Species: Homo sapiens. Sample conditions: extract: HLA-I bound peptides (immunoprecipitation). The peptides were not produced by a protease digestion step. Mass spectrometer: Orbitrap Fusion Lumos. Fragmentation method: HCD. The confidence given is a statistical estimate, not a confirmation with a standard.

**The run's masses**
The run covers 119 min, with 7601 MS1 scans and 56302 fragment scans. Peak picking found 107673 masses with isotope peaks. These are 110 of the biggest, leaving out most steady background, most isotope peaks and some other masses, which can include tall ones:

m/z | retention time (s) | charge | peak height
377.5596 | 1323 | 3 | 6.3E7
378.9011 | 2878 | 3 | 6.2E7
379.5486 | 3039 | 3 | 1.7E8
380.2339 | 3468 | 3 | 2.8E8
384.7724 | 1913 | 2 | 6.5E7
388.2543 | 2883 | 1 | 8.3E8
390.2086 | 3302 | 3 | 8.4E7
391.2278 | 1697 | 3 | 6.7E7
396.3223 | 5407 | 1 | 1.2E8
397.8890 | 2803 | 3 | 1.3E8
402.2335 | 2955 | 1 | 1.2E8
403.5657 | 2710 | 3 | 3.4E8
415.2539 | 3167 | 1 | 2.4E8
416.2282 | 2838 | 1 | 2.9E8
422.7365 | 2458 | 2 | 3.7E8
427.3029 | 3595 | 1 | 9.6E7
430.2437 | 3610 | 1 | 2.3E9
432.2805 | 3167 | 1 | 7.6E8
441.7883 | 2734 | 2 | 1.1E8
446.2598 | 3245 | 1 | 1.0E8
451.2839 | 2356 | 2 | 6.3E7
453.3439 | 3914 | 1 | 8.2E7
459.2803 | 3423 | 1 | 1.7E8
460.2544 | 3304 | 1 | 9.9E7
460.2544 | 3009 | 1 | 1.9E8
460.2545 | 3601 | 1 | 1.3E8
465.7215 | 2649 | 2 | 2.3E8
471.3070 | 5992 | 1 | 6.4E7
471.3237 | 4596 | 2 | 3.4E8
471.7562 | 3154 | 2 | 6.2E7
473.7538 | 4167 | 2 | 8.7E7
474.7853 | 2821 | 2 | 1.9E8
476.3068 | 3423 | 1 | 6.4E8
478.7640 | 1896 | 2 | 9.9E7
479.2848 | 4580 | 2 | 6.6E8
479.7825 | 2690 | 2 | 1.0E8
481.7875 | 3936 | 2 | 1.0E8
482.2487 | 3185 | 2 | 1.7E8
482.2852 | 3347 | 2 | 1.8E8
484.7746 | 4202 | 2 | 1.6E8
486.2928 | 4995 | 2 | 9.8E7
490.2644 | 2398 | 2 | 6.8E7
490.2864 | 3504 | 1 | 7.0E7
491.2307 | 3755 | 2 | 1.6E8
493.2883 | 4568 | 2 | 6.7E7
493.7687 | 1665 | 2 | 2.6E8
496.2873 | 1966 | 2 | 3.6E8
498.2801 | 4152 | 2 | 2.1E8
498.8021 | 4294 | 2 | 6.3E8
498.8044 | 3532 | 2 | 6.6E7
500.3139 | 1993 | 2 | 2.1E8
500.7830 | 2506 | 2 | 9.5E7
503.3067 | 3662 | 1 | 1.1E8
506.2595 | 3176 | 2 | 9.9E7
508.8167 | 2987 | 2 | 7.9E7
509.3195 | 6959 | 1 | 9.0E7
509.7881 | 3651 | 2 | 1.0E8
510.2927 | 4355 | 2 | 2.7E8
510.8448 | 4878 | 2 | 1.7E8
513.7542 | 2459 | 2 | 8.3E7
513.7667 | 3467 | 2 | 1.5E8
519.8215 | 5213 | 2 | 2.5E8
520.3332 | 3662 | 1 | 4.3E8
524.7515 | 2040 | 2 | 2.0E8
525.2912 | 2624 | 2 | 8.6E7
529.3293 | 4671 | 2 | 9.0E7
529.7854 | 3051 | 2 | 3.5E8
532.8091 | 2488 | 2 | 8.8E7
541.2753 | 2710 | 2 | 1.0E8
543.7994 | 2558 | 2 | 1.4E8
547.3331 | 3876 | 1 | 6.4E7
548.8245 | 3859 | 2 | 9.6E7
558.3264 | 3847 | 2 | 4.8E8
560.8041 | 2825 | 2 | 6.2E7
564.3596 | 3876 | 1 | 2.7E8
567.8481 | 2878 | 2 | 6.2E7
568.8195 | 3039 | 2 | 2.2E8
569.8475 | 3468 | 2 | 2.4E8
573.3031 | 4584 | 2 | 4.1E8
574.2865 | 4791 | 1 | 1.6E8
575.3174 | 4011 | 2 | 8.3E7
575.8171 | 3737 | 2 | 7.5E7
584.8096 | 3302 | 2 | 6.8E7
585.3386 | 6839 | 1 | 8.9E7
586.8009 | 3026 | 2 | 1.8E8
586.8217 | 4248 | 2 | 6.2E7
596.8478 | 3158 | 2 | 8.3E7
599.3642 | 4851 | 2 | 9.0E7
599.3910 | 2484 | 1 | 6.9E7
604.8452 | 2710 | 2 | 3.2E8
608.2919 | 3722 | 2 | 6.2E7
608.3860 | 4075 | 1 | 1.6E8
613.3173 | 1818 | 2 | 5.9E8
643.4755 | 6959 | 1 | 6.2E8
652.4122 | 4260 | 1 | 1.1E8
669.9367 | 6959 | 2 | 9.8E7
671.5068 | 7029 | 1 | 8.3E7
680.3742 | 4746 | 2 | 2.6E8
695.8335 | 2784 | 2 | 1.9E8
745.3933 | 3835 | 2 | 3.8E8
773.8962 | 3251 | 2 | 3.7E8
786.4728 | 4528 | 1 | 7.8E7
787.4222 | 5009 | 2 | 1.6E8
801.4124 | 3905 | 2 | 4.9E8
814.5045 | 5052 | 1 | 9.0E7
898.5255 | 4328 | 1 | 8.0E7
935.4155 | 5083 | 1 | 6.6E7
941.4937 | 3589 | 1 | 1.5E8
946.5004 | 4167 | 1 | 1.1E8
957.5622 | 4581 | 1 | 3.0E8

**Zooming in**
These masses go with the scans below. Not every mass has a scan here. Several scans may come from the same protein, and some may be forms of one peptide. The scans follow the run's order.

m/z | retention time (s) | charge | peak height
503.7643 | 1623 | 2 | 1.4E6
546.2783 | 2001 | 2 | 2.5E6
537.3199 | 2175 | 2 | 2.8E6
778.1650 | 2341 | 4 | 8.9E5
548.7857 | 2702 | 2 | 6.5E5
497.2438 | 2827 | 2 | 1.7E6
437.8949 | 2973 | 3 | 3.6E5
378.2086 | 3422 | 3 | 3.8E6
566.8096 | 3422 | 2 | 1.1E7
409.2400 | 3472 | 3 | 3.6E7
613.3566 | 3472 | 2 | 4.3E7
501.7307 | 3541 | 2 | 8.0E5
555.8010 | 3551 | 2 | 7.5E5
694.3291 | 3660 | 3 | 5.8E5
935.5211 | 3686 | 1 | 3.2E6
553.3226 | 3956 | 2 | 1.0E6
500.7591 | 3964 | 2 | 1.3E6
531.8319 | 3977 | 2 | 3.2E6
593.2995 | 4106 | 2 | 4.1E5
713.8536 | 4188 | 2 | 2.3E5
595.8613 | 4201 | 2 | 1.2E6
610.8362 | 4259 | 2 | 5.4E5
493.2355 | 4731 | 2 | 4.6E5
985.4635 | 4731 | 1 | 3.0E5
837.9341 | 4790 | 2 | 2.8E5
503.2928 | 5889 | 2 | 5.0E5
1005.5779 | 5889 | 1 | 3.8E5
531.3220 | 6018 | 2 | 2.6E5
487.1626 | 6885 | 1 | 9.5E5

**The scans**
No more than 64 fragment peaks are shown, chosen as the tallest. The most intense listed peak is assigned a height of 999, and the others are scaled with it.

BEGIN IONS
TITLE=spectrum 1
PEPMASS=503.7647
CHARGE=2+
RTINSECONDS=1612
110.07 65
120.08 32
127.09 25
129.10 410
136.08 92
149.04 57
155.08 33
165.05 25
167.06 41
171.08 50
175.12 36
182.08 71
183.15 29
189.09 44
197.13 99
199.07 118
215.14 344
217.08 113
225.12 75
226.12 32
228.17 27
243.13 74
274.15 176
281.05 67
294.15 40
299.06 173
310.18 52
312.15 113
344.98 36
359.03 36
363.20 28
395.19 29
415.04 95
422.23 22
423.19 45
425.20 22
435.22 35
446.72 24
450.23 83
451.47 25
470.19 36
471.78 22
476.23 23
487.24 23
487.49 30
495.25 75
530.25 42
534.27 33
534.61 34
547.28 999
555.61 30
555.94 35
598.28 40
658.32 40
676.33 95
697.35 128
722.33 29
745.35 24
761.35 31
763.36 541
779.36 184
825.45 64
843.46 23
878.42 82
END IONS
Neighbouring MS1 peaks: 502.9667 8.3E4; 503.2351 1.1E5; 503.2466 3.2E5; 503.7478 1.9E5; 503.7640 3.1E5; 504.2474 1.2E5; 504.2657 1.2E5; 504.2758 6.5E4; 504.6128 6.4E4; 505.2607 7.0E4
Peak annotations: y1 182.08; y2 310.18; y3 425.20; y6 722.33; y7 779.36; y8 878.42; b2 228.17; b7 697.35; b8 825.45; y7-H2O 761.35; p-NH3(2+) 495.25; imm. Y 136.08
Shortlist:
1. KVGPEADKY: very strong, 99%
Probably co-isolated: ELSEPSSTR (2+, m/z 503.25): y1 175.12; b2 243.13; y3 363.20; y4 450.23; y5 547.28; y6 676.33; y7 763.36

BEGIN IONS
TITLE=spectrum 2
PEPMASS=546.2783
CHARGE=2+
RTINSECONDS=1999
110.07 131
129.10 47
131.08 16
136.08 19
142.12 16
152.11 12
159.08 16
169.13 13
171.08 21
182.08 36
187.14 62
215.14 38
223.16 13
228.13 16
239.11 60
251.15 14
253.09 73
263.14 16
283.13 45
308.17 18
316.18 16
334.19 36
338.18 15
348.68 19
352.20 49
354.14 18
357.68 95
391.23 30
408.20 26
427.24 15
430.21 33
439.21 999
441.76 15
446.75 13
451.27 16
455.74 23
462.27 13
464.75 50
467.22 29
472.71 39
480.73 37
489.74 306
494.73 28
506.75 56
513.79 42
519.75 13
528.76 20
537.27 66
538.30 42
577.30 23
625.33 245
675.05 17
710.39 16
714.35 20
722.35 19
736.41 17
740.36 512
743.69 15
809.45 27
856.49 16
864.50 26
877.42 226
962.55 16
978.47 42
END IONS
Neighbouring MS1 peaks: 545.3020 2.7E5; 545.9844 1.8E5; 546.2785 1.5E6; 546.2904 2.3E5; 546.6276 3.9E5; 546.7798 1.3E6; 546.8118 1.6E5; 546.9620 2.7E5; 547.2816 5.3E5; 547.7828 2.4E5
Peak annotations: y1 182.08; y2 338.18; y3 451.27; y4 538.30; y5 625.33; y6 740.36; y7 877.42; y7(2+) 439.21; y8 978.47; y8(2+) 489.74; b2 215.14; b3 352.20; b4 467.22; b8(2+) 455.74; y6-H2O 722.35; y7-H2O(2+) 430.21; y8-H2O(2+) 480.73; b3-H2O 334.19; a2 187.14; p-H2O(2+) 537.27; int. TH 239.11; int. HD 253.09; int. THD 354.14; imm. H 110.07; imm. Y 136.08
Shortlist:
1. LTHDSSIRY: very strong, 99%

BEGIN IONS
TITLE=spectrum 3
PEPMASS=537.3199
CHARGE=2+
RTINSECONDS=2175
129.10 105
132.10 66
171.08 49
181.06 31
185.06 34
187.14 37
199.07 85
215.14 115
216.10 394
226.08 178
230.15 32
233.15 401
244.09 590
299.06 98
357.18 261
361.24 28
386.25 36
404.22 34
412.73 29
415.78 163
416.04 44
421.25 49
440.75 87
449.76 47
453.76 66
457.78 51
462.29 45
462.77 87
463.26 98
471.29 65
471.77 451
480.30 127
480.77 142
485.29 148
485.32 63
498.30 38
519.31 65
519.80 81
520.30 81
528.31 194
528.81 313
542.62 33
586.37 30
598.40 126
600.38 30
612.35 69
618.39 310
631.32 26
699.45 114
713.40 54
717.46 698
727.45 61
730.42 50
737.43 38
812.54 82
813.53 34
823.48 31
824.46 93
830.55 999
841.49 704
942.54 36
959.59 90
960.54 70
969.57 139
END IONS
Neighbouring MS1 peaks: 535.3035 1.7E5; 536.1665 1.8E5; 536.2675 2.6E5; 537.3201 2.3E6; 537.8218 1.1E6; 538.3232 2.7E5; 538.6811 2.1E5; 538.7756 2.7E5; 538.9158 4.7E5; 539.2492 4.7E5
Peak annotations: y1 132.10; y2 233.15; y3 361.24; y4 462.29; y5 618.39; y6 717.46; y7 830.55; y7(2+) 415.78; y8 959.59; y8(2+) 480.30; b2 244.09; b3 357.18; b5 612.35; b6 713.40; b7 841.49; b7(2+) 421.25; b8 942.54; b8(2+) 471.77; y2-H2O 215.14; y5-H2O 600.38; y6-H2O 699.45; y7-H2O 812.54; y7-NH3 813.53; y8-H2O(2+) 471.29; b2-H2O 226.08; b7-H2O 823.48; b7-NH3 824.46; b7-NH3(2+) 412.73; b8-H2O(2+) 462.77; b8-NH3(2+) 463.26; a2 216.10; p-H2O(2+) 528.31; p-NH3(2+) 528.81; int. TK 230.15; int. RTK 386.25; int. VRTK 485.32; int. ELVR 498.30
Shortlist:
1. NELVRTKTL: very strong, 99%

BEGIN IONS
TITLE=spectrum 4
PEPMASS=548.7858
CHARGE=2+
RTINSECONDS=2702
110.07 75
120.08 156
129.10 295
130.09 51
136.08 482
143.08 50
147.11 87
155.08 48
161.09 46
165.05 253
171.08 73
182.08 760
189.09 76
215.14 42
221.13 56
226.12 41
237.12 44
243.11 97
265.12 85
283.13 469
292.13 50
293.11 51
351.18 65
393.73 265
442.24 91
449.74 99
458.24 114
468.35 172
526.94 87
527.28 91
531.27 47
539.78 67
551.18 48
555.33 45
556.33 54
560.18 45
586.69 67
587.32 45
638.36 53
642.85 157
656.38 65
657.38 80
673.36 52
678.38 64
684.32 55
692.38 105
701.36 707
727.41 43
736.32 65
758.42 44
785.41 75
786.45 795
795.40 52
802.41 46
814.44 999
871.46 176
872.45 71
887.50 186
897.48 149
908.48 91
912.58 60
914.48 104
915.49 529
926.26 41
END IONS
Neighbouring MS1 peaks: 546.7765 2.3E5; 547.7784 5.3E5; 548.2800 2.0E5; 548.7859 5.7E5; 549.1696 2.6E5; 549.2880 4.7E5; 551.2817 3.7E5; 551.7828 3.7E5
Peak annotations: y1 182.08; y2 283.13; y6 795.40; y7 908.48; b2 189.09; b5 587.32; b6 701.36; b6(2+) 351.18; b7 814.44; b8 915.49; b8(2+) 458.24; y2-H2O 265.12; b2-H2O 171.08; b4-NH3(2+) 221.13; b6-NH3 684.32; b8-H2O 897.48; b8-NH3(2+) 449.74; a2 161.09; a6 673.36; a7 786.45; a8 887.50; p-H2O(2+) 539.78; int. TI 215.14; imm. Y 136.08
Shortlist:
1. STIRENITY: very strong, 99%

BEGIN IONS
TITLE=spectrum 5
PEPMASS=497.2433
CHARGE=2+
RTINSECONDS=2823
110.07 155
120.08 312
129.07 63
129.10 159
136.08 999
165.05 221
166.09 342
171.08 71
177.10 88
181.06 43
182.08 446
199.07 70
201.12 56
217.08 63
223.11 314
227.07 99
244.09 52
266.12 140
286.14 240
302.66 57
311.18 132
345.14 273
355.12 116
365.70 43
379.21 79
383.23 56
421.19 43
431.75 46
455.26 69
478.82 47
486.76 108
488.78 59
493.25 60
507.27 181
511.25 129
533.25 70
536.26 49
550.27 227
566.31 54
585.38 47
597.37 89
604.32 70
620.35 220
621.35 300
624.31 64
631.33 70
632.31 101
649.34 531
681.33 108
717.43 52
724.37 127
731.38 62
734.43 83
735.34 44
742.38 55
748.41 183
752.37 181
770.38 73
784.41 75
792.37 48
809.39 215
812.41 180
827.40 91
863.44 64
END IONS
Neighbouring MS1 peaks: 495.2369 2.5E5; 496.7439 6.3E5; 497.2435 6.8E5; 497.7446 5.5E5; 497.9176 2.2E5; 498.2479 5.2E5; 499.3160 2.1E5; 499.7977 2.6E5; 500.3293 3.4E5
Peak annotations: y1 182.08; y2 345.14; b2 129.07; b3 266.12; b4 379.21; b5 493.25; b6 550.27; b7 649.34; b8 812.41; b6-NH3 533.25; b7-H2O 631.33; b7-NH3 632.31; a7 621.35; a8 784.41; imm. H 110.07; imm. Y 136.08
Shortlist:
1. AGHLNGVYY: very strong, 99%
Probably co-isolated: EDQLRGAGF (2+, m/z 496.74): y1 166.09; y2 223.11; y5 507.27; y6 620.35; y7 748.41; b7 770.38; b8 827.40; y8 863.44

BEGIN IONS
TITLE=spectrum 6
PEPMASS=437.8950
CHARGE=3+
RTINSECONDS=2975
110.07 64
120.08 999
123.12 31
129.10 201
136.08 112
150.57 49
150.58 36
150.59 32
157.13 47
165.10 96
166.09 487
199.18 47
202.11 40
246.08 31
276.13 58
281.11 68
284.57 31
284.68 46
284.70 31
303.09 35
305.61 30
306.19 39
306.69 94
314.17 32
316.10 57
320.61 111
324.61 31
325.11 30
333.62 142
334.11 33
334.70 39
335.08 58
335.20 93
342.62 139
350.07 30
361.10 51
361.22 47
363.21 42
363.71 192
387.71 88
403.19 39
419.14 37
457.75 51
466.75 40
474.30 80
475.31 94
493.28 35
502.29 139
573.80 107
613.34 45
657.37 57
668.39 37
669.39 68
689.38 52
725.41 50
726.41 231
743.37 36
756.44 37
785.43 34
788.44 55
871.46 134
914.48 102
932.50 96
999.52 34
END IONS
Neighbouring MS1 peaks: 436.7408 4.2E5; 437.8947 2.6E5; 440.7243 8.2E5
Peak annotations: y1 166.09; y2 281.11; b2 276.13; b6 788.44; b8 932.50; b8(2+) 466.75; b10(2+) 573.80; b8-H2O 914.48; b8-H2O(2+) 457.75; imm. F 120.08
Shortlist:
1. FQKRLDGSVDF: very strong, 99%

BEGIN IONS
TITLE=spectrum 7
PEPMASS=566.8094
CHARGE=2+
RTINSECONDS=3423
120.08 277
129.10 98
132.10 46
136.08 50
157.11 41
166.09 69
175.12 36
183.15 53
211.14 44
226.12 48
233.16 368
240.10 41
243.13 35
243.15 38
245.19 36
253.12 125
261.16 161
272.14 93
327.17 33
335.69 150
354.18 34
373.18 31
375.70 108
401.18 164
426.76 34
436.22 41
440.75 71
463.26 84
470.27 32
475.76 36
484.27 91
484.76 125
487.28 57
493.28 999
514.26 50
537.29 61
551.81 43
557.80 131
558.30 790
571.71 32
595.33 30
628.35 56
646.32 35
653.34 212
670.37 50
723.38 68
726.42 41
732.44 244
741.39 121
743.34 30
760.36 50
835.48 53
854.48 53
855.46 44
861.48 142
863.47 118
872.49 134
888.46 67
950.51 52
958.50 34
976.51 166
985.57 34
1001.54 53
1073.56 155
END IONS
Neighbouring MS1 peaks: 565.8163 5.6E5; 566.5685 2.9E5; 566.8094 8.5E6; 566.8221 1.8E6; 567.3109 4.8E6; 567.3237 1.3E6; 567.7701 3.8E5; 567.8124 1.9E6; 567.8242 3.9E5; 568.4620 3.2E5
Peak annotations: y1 166.09; y2 253.12; y4 463.26; y6 732.44; y7 861.48; y8 976.51; b2 272.14; b3 401.18; b4 514.26; b5 670.37; b5(2+) 335.69; b7(2+) 440.75; b8(2+) 484.27; y8-H2O 958.50; b5-NH3 653.34; b5-NH3(2+) 327.17; b6-NH3(2+) 375.70; b7-NH3 863.47; b8-NH3 950.51; b8-NH3(2+) 475.76; a3 373.18; p-H2O(2+) 557.80; p-NH3(2+) 558.30; int. PL-CO 183.15; int. PL 211.14; int. EI 243.13; imm. F 120.08
Shortlist:
1. RDEIRPLSF: very strong, 99%
Probably co-isolated: FLEQQNKLL (2+, m/z 566.82): y1 132.10; y2 245.19; b2 261.16; b5 646.32; b6 760.36; y7 872.49; b7 888.46; y8 985.57; b8 1001.54

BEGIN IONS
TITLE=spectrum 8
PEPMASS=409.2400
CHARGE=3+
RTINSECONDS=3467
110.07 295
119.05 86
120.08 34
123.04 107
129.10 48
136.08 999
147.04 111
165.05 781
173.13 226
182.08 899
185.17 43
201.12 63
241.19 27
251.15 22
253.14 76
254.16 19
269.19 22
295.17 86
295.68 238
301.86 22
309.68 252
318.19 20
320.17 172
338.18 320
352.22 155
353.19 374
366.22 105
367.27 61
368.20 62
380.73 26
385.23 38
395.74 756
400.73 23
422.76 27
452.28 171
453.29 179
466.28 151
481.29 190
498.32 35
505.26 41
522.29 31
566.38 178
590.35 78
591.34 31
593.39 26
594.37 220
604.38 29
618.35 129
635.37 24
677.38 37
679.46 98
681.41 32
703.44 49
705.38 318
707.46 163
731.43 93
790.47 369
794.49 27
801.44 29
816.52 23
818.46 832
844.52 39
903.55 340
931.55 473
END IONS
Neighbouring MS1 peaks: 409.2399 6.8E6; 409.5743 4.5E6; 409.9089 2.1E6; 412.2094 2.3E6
Peak annotations: y1 182.08; y2 295.17; y5 635.37; b2 201.12; b3 338.18; b5 591.34; b6 705.38; b6(2+) 353.19; b7 818.46; b8 931.55; b8(2+) 466.28; y5-NH3 618.35; b3-H2O 320.17; b7-NH3 801.44; b7-H2O(2+) 400.73; a2 173.13; a6 677.38; a7 790.47; a8 903.55; int. LH 251.15; int. PR 254.16; int. PRN 368.20; int. PRNL 481.29; int. HPRN 505.26; int. PRNLI 594.37; int. PRNLIL 707.46; imm. H 110.07; imm. Y 136.08
Shortlist:
1. SLHPRNLILY: very strong, 99%

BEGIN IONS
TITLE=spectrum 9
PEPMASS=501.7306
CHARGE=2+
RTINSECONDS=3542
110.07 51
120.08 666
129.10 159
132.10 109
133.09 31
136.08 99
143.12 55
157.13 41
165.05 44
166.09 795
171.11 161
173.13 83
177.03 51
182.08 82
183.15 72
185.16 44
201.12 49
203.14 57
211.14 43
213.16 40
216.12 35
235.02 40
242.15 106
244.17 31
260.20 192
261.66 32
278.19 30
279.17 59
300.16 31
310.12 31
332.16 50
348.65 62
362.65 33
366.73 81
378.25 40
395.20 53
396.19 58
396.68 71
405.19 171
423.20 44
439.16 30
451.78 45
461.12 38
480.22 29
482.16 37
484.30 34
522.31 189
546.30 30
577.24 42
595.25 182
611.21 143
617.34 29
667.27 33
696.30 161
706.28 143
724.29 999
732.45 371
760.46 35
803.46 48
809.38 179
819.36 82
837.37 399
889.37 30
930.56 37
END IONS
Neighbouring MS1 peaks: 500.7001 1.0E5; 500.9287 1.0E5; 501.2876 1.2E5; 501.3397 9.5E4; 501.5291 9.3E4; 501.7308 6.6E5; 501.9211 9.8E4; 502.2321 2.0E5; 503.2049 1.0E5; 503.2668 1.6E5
Peak annotations: y1 166.09; y2 279.17; y8 889.37; b2 171.11; b4 423.20; b5 480.22; b6 595.25; b7 724.29; b7(2+) 362.65; b8 837.37; b6-H2O 577.24; b7-H2O 706.28; b8-H2O 819.36; a2 143.12; a4 395.20; a7 696.30; a8 809.38; int. GDH 310.12; int. HGDE 439.16; imm. H 110.07; imm. F 120.08
Shortlist:
1. IGDHGDELF: very strong, 99%

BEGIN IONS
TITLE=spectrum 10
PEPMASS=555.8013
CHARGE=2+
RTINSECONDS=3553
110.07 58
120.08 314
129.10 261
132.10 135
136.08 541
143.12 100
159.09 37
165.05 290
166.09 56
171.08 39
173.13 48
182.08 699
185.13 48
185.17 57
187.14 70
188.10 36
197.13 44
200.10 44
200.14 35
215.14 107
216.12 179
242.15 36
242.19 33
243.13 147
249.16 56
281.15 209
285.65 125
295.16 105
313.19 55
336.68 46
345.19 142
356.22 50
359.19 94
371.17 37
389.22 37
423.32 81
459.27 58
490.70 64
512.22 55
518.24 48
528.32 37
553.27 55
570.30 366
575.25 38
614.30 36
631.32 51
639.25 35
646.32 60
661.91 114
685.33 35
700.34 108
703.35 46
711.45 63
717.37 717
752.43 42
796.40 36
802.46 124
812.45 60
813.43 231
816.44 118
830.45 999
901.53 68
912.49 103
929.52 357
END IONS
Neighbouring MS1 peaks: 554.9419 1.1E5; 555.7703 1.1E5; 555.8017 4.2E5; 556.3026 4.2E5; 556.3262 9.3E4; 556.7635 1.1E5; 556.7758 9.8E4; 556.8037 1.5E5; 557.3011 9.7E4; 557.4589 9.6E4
Peak annotations: y1 182.08; y2 281.15; b2 200.14; b5 570.30; b5(2+) 285.65; b6 717.37; b6(2+) 359.19; b7 830.45; b8 929.52; b5-NH3 553.27; b6-NH3 700.34; b7-H2O 812.45; b7-NH3 813.43; b8-NH3 912.49; a7 802.46; a8 901.53; int. NQQ 371.17; int. QFL 389.22; int. NQQF 518.24; imm. F 120.08; imm. Y 136.08
Shortlist:
1. KANQQFLVY: very strong, 99%

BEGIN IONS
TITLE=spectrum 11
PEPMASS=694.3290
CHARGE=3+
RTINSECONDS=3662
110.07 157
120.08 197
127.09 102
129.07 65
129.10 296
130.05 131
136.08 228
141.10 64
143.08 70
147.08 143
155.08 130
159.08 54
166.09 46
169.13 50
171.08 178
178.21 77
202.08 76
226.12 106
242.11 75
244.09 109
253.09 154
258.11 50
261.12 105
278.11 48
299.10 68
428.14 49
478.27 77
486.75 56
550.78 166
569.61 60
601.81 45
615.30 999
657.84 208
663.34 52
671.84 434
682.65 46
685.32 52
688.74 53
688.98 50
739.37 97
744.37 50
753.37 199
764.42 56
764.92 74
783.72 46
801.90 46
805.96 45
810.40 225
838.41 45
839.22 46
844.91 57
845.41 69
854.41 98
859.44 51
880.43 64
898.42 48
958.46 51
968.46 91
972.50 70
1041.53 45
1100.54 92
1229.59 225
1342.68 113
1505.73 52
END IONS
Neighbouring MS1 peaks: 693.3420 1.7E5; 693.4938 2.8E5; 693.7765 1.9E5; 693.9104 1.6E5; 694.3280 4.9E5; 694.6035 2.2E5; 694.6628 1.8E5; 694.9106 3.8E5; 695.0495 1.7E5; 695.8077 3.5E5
Peak annotations: y1 147.08; y2 261.12; b2 253.09; b8 972.50; b8(2+) 486.75; b9 1100.54; b9(2+) 550.78; b10 1229.59; b10(2+) 615.30; b11 1342.68; b11(2+) 671.84; b12 1505.73; b12(2+) 753.37; b13(2+) 810.40; y1-H2O 129.07; y1-NH3 130.05; y2-NH3 244.09; b12-H2O(2+) 744.37; b14-H2O(2+) 844.91; int. NS 202.08; int. QE 258.11; int. YN 278.11; imm. H 110.07; imm. Y 136.08; b14-H2O(2+) 13C 845.41
Shortlist:
1. HDSSIRYLQEIYNSNNQ: very strong, 99%

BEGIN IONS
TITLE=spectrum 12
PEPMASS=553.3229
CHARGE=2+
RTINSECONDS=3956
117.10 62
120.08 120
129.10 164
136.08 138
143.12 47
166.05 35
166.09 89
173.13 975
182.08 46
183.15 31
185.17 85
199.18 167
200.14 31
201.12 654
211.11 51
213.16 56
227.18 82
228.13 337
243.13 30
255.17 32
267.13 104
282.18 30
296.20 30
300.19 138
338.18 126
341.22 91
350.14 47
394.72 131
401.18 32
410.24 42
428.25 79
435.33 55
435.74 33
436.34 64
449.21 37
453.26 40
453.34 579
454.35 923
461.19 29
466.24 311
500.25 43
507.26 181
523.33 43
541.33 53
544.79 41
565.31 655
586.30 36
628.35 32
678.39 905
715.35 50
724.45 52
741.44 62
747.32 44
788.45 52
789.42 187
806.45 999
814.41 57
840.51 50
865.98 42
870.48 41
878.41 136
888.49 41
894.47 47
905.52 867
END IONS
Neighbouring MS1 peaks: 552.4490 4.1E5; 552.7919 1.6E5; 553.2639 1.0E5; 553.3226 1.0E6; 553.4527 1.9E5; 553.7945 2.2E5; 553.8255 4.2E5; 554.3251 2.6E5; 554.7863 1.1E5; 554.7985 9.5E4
Peak annotations: y1 182.08; y2 338.18; y3 466.24; y4 565.31; y5 678.39; y6 806.45; y7 905.52; y7(2+) 453.26; b2 201.12; b3 300.19; b4 428.25; b5 541.33; y3-NH3 449.21; y6-NH3 789.42; y7-NH3 888.49; b3-H2O 282.18; b4-H2O 410.24; b5-H2O 523.33; a2 173.13; int. IV-CO 185.17; int. VQ-CO 200.14; int. IV 213.16; int. VQ 228.13; int. IVQ 341.22; imm. Y 136.08
Shortlist:
1. SIVQLVQRY: very strong, 99%

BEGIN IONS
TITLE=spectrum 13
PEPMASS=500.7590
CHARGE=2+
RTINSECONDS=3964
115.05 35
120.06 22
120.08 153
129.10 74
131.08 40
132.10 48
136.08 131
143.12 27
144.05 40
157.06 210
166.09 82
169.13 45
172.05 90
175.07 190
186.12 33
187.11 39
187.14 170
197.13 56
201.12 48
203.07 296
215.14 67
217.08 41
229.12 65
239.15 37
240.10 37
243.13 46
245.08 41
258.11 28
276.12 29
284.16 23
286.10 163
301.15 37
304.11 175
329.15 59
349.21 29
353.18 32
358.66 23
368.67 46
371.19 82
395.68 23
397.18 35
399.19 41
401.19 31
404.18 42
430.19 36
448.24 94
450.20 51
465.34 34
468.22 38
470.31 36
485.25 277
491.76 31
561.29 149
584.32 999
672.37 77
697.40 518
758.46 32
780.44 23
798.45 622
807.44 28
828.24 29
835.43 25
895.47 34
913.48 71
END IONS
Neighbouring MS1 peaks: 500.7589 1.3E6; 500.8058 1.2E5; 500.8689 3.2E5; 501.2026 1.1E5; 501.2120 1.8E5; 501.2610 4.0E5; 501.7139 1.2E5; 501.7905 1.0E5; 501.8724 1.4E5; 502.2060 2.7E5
Peak annotations: y1 166.09; y2 329.15; y3 485.25; y4 584.32; y5 697.40; y5(2+) 349.21; y6 798.45; y7 913.48; b2 203.07; b3 304.11; b6 672.37; b7 835.43; y3-NH3 468.22; y6-H2O 780.44; y7-H2O 895.47; y7-H2O(2+) 448.24; b3-H2O 286.10; b4-H2O 399.19; a2 175.07; a3 276.12; a7 807.44; p-H2O(2+) 491.76; int. TL-CO 187.14; int. TL-H2O 197.13; int. TL 215.14; int. DT 217.08; int. TLVR 470.31; imm. F 120.08; imm. Y 136.08
Shortlist:
1. SDTLVRYF: very strong, 99%

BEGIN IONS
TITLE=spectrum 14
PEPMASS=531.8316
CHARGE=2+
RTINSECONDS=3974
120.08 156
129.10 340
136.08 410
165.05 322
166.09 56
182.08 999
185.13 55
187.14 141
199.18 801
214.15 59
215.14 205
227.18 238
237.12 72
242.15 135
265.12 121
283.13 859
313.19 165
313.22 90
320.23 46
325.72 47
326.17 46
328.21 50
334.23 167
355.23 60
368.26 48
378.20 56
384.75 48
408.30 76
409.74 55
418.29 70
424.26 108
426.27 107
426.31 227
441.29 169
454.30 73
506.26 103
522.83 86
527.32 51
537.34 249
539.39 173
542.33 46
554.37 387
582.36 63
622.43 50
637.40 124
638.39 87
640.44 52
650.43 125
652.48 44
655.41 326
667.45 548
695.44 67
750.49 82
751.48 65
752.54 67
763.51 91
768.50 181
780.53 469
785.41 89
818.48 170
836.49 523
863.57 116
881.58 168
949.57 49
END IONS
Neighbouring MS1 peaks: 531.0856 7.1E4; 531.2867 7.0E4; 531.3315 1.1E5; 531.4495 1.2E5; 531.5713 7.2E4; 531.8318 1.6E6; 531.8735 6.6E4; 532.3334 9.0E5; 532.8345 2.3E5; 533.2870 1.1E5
Peak annotations: y1 182.08; y2 283.13; y7 836.49; y8 949.57; b2 227.18; b4 426.31; b5 539.39; b6 667.45; b6(2+) 334.23; b7 780.53; b8 881.58; y2-H2O 265.12; y3-H2O 378.20; y4-H2O 506.26; y7-H2O 818.48; y7-H2O(2+) 409.74; b4-H2O 408.30; b6-NH3 650.43; b6-NH3(2+) 325.72; b7-NH3 763.51; b8-H2O 863.57; a2 199.18; a7 752.54; p-H2O(2+) 522.83; int. AI 185.13; int. LT-CO 187.14; int. IQ-CO 214.15; int. LT 215.14; int. IQ 242.15; int. AIQ 313.19; int. IKA 313.22; int. IQL 355.23; int. AIQL 426.27; imm. Y 136.08
Shortlist:
1. LIKAIQLTY: very strong, 99%

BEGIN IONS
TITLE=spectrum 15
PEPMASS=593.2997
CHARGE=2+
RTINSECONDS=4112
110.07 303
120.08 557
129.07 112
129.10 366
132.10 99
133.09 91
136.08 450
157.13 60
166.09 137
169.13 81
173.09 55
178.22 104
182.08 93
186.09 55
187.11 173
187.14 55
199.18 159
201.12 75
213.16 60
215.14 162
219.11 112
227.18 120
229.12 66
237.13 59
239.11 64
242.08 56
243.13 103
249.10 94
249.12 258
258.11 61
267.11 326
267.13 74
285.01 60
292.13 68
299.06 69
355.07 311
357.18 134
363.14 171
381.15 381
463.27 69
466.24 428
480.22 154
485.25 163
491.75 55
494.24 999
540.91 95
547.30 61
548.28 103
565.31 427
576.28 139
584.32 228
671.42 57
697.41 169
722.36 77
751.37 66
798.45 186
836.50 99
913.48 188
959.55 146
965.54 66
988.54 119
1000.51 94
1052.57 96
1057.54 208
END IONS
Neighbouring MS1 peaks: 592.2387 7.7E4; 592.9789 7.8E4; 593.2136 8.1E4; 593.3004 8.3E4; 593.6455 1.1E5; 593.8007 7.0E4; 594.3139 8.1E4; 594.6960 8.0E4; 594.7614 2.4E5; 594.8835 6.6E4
Relative to scan 13, the neutral mass is about 185.08 Da heavier. Shared peaks include that scan's y1, y3, y4, y5, y6 and y7.
Peak annotations: y1 166.09; y3 485.25; y4 584.32; y5 697.41; y6 798.45; y7 913.48; y8 1000.51; y9 1057.54; b2 129.07; b3 186.09; y8-H2O(2+) 491.75; imm. F 120.08; imm. Y 136.08
Shortlist:
1. GAGSDTLVRYF: very strong, 99%

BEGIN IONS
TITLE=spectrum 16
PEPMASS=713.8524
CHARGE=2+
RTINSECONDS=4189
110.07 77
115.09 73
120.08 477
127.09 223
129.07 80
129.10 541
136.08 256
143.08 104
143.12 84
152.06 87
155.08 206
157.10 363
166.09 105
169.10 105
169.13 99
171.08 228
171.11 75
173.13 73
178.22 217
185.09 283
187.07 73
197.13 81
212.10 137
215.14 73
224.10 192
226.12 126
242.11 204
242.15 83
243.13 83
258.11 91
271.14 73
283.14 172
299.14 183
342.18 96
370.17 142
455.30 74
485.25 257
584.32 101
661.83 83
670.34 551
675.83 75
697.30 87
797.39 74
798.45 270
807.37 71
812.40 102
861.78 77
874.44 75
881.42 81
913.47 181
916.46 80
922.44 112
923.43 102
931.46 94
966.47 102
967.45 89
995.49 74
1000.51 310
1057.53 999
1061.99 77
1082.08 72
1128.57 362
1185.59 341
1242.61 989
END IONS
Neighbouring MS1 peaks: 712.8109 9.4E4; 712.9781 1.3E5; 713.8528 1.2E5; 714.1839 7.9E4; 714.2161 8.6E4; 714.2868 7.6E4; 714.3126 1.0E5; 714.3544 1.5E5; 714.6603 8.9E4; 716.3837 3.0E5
Relative to scan 15, this peptide measures about 241.11 Da heavier. Shared peaks include scan 15's y1, y3, y4, y6, y7, y8 and y9. Moved by the same mass: that scan's b2 to 370.17 (b5 here).
Peak annotations: y1 166.09; y3 485.25; y4 584.32; y6 798.45; y7 913.47; y8 1000.51; y9 1057.53; y10 1128.57; y11 1185.59; y12 1242.61; y13(2+) 670.34; b2 185.09; b3 242.11; b4 299.14; b5 370.17; y13-NH3(2+) 661.83; b3-H2O 224.10; a2 157.10; a4 271.14; a5 342.18; int. PG-CO 127.09; int. GA 129.07; int. PG 155.08; int. TL-H2O 197.13; int. PGG 212.10; int. TL 215.14; int. PGGA 283.14; imm. F 120.08; imm. Y 136.08
Shortlist:
1. SPGGAGSDTLVRYF: very strong, 99%

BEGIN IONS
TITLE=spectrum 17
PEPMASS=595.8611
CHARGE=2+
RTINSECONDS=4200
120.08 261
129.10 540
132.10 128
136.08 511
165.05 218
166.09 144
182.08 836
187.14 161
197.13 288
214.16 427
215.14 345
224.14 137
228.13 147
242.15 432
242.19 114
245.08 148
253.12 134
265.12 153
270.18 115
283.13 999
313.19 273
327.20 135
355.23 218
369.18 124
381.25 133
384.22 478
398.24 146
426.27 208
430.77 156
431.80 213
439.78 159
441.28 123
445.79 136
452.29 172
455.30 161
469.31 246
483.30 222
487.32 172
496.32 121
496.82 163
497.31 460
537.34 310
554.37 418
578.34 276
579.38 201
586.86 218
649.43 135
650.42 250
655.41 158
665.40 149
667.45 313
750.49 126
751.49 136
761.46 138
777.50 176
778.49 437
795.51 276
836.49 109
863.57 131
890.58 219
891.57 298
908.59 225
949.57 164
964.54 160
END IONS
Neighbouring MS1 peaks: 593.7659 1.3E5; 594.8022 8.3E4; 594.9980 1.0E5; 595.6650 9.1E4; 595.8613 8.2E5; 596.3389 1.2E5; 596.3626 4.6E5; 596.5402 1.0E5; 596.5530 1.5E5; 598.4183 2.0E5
Relative to scan 14, the neutral mass is about 128.06 Da heavier. Recurring here: that scan's y1, y2, y7 and y8. Shifted by that mass: that scan's b2 to 355.23 (b3 here), b4 to 554.37 (b5 here), b5 to 667.45 (b6 here), b6 to 795.51 (b7 here), b7 to 908.59 (b8 here).
Peak annotations: y1 182.08; y2 283.13; y7 836.49; y8 949.57; b2 242.15; b3 355.23; b5 554.37; b6 667.45; b7 795.51; b8 908.59; y2-H2O 265.12; b2-H2O 224.14; b5-NH3 537.34; b6-H2O 649.43; b6-NH3 650.42; b7-H2O 777.50; b7-NH3 778.49; b8-H2O 890.58; b8-NH3 891.57; b8-H2O(2+) 445.79; b9-H2O(2+) 496.32; b9-NH3(2+) 496.82; a2 214.16; p-H2O(2+) 586.86; int. LT-CO 187.14; int. LT-H2O 197.13; int. LT 215.14; int. IK 242.19; int. AIQ 313.19; int. AIQL 426.27; int. KAIQ 441.28; imm. Y 136.08
Shortlist:
1. QLIKAIQLTY: very strong, 99%

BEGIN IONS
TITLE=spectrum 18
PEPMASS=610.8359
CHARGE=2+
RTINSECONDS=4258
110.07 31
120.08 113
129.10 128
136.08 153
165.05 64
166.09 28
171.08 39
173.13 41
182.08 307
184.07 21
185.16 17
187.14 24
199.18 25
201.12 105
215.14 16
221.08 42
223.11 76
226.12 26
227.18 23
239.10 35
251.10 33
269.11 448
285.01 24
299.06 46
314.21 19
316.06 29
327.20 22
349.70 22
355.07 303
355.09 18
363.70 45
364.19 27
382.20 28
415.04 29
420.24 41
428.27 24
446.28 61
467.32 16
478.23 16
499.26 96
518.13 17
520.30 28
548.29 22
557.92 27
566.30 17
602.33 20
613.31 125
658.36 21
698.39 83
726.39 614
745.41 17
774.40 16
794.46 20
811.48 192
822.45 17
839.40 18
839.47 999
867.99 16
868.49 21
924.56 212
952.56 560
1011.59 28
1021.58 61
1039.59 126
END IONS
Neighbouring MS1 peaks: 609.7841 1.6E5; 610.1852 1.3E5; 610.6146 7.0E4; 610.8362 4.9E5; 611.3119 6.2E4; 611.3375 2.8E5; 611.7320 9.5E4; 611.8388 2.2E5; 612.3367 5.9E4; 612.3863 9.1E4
Peak annotations: y1 182.08; y2 269.11; y3 382.20; b4 499.26; b6 613.31; b7 726.39; b7(2+) 363.70; b8 839.47; b8(2+) 420.24; b9 952.56; b10 1039.59; b10(2+) 520.30; y2-H2O 251.10; y3-H2O 364.19; b8-NH3 822.45; b10-H2O 1021.58; a7 698.39; a8 811.48; a9 924.56; a10 1011.59; int. LS-CO 173.13; int. LL-CO 199.18; int. LS 201.12; int. LL 227.18; int. LLS 314.21; imm. Y 136.08
Shortlist:
1. RLNDGGLLLSY: very strong, 99%

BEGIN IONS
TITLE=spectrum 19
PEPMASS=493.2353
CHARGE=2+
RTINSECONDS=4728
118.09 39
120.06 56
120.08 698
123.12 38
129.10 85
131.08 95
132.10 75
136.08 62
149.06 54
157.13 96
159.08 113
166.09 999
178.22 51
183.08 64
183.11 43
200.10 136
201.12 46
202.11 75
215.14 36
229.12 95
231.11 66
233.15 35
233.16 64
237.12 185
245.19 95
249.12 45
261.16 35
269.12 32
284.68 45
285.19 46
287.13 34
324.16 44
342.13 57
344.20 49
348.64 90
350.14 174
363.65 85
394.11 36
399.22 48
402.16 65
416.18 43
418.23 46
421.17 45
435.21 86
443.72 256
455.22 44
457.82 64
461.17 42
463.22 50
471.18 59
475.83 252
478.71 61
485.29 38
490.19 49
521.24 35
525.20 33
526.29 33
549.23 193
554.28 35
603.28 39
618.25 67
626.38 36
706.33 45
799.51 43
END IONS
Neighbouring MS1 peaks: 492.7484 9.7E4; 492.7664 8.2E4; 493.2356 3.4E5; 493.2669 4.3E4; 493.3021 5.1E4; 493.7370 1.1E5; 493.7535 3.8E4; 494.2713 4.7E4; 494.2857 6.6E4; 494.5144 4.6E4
Peak annotations: y1 166.09; y2 237.12; y3 324.16; b2 200.10; b3 287.13; b4 402.16; b5 549.23; b2-NH3 183.08; b3-H2O 269.12; a5 521.24; int. SA-CO 131.08; int. SA 159.08; int. IS-H2O 183.11; int. IS 201.12; int. FI-CO 233.16; int. FI 261.16; int. SDF 350.14; int. SDFI 463.22; imm. F 120.08
Shortlist:
1. AQSDFISAF: very strong, 99%

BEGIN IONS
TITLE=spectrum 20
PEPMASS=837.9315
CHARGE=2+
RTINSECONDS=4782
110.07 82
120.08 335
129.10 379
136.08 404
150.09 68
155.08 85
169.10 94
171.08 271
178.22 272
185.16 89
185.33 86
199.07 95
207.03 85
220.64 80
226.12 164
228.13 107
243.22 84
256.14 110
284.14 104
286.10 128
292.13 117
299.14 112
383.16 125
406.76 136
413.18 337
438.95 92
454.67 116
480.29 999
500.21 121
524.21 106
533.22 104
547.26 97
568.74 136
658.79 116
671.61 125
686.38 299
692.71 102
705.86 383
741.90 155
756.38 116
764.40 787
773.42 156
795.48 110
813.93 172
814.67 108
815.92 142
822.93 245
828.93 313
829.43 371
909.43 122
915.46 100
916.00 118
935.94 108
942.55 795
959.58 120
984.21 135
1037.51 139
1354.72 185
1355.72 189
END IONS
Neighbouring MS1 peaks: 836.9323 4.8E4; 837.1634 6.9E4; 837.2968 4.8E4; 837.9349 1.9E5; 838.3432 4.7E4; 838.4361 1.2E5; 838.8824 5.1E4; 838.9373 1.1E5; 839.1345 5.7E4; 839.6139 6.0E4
Peak annotations: no ion series assigned
Shortlist: unassigned

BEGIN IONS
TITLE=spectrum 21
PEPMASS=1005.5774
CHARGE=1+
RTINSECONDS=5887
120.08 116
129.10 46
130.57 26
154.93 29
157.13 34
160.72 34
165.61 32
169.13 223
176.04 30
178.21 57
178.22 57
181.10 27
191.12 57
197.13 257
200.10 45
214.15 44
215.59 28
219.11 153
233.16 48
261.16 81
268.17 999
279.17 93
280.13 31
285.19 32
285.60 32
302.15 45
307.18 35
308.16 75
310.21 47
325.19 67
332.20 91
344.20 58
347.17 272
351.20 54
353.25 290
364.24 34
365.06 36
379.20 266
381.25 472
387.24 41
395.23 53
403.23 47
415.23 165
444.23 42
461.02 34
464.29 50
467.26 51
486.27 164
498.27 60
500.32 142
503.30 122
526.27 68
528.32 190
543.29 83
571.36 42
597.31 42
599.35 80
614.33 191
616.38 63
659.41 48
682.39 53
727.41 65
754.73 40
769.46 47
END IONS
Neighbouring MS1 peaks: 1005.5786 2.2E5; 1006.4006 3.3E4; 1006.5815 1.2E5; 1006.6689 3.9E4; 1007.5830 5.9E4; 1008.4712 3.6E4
Peak annotations: y2 279.17; y6 659.41; b2 219.11; b3 347.17; b4 444.23; b5 543.29; b6 614.33; b7 727.41; y2-H2O 261.16; b5-NH3 526.27; b6-NH3 597.31; a2 191.12; imm. F 120.08
Shortlist:
1. FAQPVAIFL: very strong, 99%

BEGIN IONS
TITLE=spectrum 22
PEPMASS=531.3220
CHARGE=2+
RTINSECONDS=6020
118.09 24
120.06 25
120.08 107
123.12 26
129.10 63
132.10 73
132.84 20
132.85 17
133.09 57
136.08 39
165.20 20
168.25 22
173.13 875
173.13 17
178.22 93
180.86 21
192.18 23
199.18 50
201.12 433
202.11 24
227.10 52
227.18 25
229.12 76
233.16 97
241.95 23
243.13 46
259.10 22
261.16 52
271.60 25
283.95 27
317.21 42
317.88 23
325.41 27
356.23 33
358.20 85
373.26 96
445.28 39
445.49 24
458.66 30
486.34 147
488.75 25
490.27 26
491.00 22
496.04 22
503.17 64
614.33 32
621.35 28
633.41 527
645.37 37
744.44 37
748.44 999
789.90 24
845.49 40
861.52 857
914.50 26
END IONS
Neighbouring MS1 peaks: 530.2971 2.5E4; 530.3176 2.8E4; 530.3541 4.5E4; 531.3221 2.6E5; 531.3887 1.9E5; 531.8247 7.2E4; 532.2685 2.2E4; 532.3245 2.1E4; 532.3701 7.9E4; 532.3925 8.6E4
Peak annotations: y1 118.09; y3 373.26; y4 486.34; y5 633.41; y5(2+) 317.21; y6 748.44; y7 861.52; b2 201.12; b7 845.49; y3-NH3 356.23; a2 173.13; int. LI-CO 199.18; int. LI 227.18; int. ID 229.12; int. FL-CO 233.16; int. FL 261.16; imm. F 120.08
Shortlist:
1. SLIDFLRVV: very strong, 99%

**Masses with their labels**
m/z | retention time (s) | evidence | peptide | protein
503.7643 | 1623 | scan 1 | KVGPEADKY | FGG
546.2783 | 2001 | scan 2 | LTHDSSIRY | FGG
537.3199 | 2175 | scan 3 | NELVRTKTL | RPS8
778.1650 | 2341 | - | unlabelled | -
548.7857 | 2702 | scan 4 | STIRENITY | ACACB
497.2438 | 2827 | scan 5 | AGHLNGVYY | FGG
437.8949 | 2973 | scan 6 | FQKRLDGSVDF | FGG
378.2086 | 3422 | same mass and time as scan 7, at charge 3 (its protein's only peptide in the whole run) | RDEIRPLSF | PPM1M (rests on one peptide)
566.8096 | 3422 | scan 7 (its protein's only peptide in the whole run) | RDEIRPLSF | PPM1M (rests on one peptide)
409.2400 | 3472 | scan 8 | SLHPRNLILY | FGG
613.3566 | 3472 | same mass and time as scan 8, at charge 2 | SLHPRNLILY | FGG
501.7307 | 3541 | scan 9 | IGDHGDELF | CES1
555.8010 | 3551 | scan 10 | KANQQFLVY | FGG
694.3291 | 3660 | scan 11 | HDSSIRYLQEIYNSNNQ | FGG
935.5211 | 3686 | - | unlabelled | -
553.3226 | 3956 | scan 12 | SIVQLVQRY | ACACB (or a close relative)
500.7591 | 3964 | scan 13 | SDTLVRYF | SORL1
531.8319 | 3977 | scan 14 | LIKAIQLTY | FGG
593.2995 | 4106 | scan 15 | GAGSDTLVRYF | SORL1
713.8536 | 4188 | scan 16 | SPGGAGSDTLVRYF | SORL1
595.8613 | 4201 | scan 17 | QLIKAIQLTY | FGG
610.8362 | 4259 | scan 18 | RLNDGGLLLSY | ACACB
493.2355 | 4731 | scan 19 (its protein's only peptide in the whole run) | AQSDFISAF | TTC4 (rests on one peptide)
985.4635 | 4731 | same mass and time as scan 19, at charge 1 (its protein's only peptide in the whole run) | AQSDFISAF | TTC4 (rests on one peptide)
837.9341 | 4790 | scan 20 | unlabelled | -
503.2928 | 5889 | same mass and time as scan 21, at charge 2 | FAQPVAIFL | CES1
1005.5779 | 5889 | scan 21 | FAQPVAIFL | CES1
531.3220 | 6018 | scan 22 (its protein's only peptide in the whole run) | SLIDFLRVV | PTPN9 (rests on one peptide)
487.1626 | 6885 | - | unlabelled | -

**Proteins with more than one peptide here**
- Scans 1, 2, 5, 6, 8, 10, 11, 14 and 17: 9 peptides of Fibrinogen gamma chain (FGG, P02679). These scans cover residues 4-13, 85-94, 127-145, 199-207, 220-230, 292-300 and 367-375 of its 453 residues.
- Scans 4, 12 and 18: 3 peptides of Acetyl-CoA carboxylase 2 (ACACB, O00763). These scans cover residues 851-861, 1110-1118 and 2397-2405 of its 2458 residues. 1 of the peptides could also come from a close relative.
- Scans 9 and 21: 2 peptides of Liver carboxylesterase 1 (CES1, P23141). These scans cover residues 43-51 and 465-473 of its 567 residues.
- Scans 13, 15 and 16: 3 peptides of Sortilin-related receptor (SORL1, Q92673). These scans cover residues 393-406 of its 2214 residues.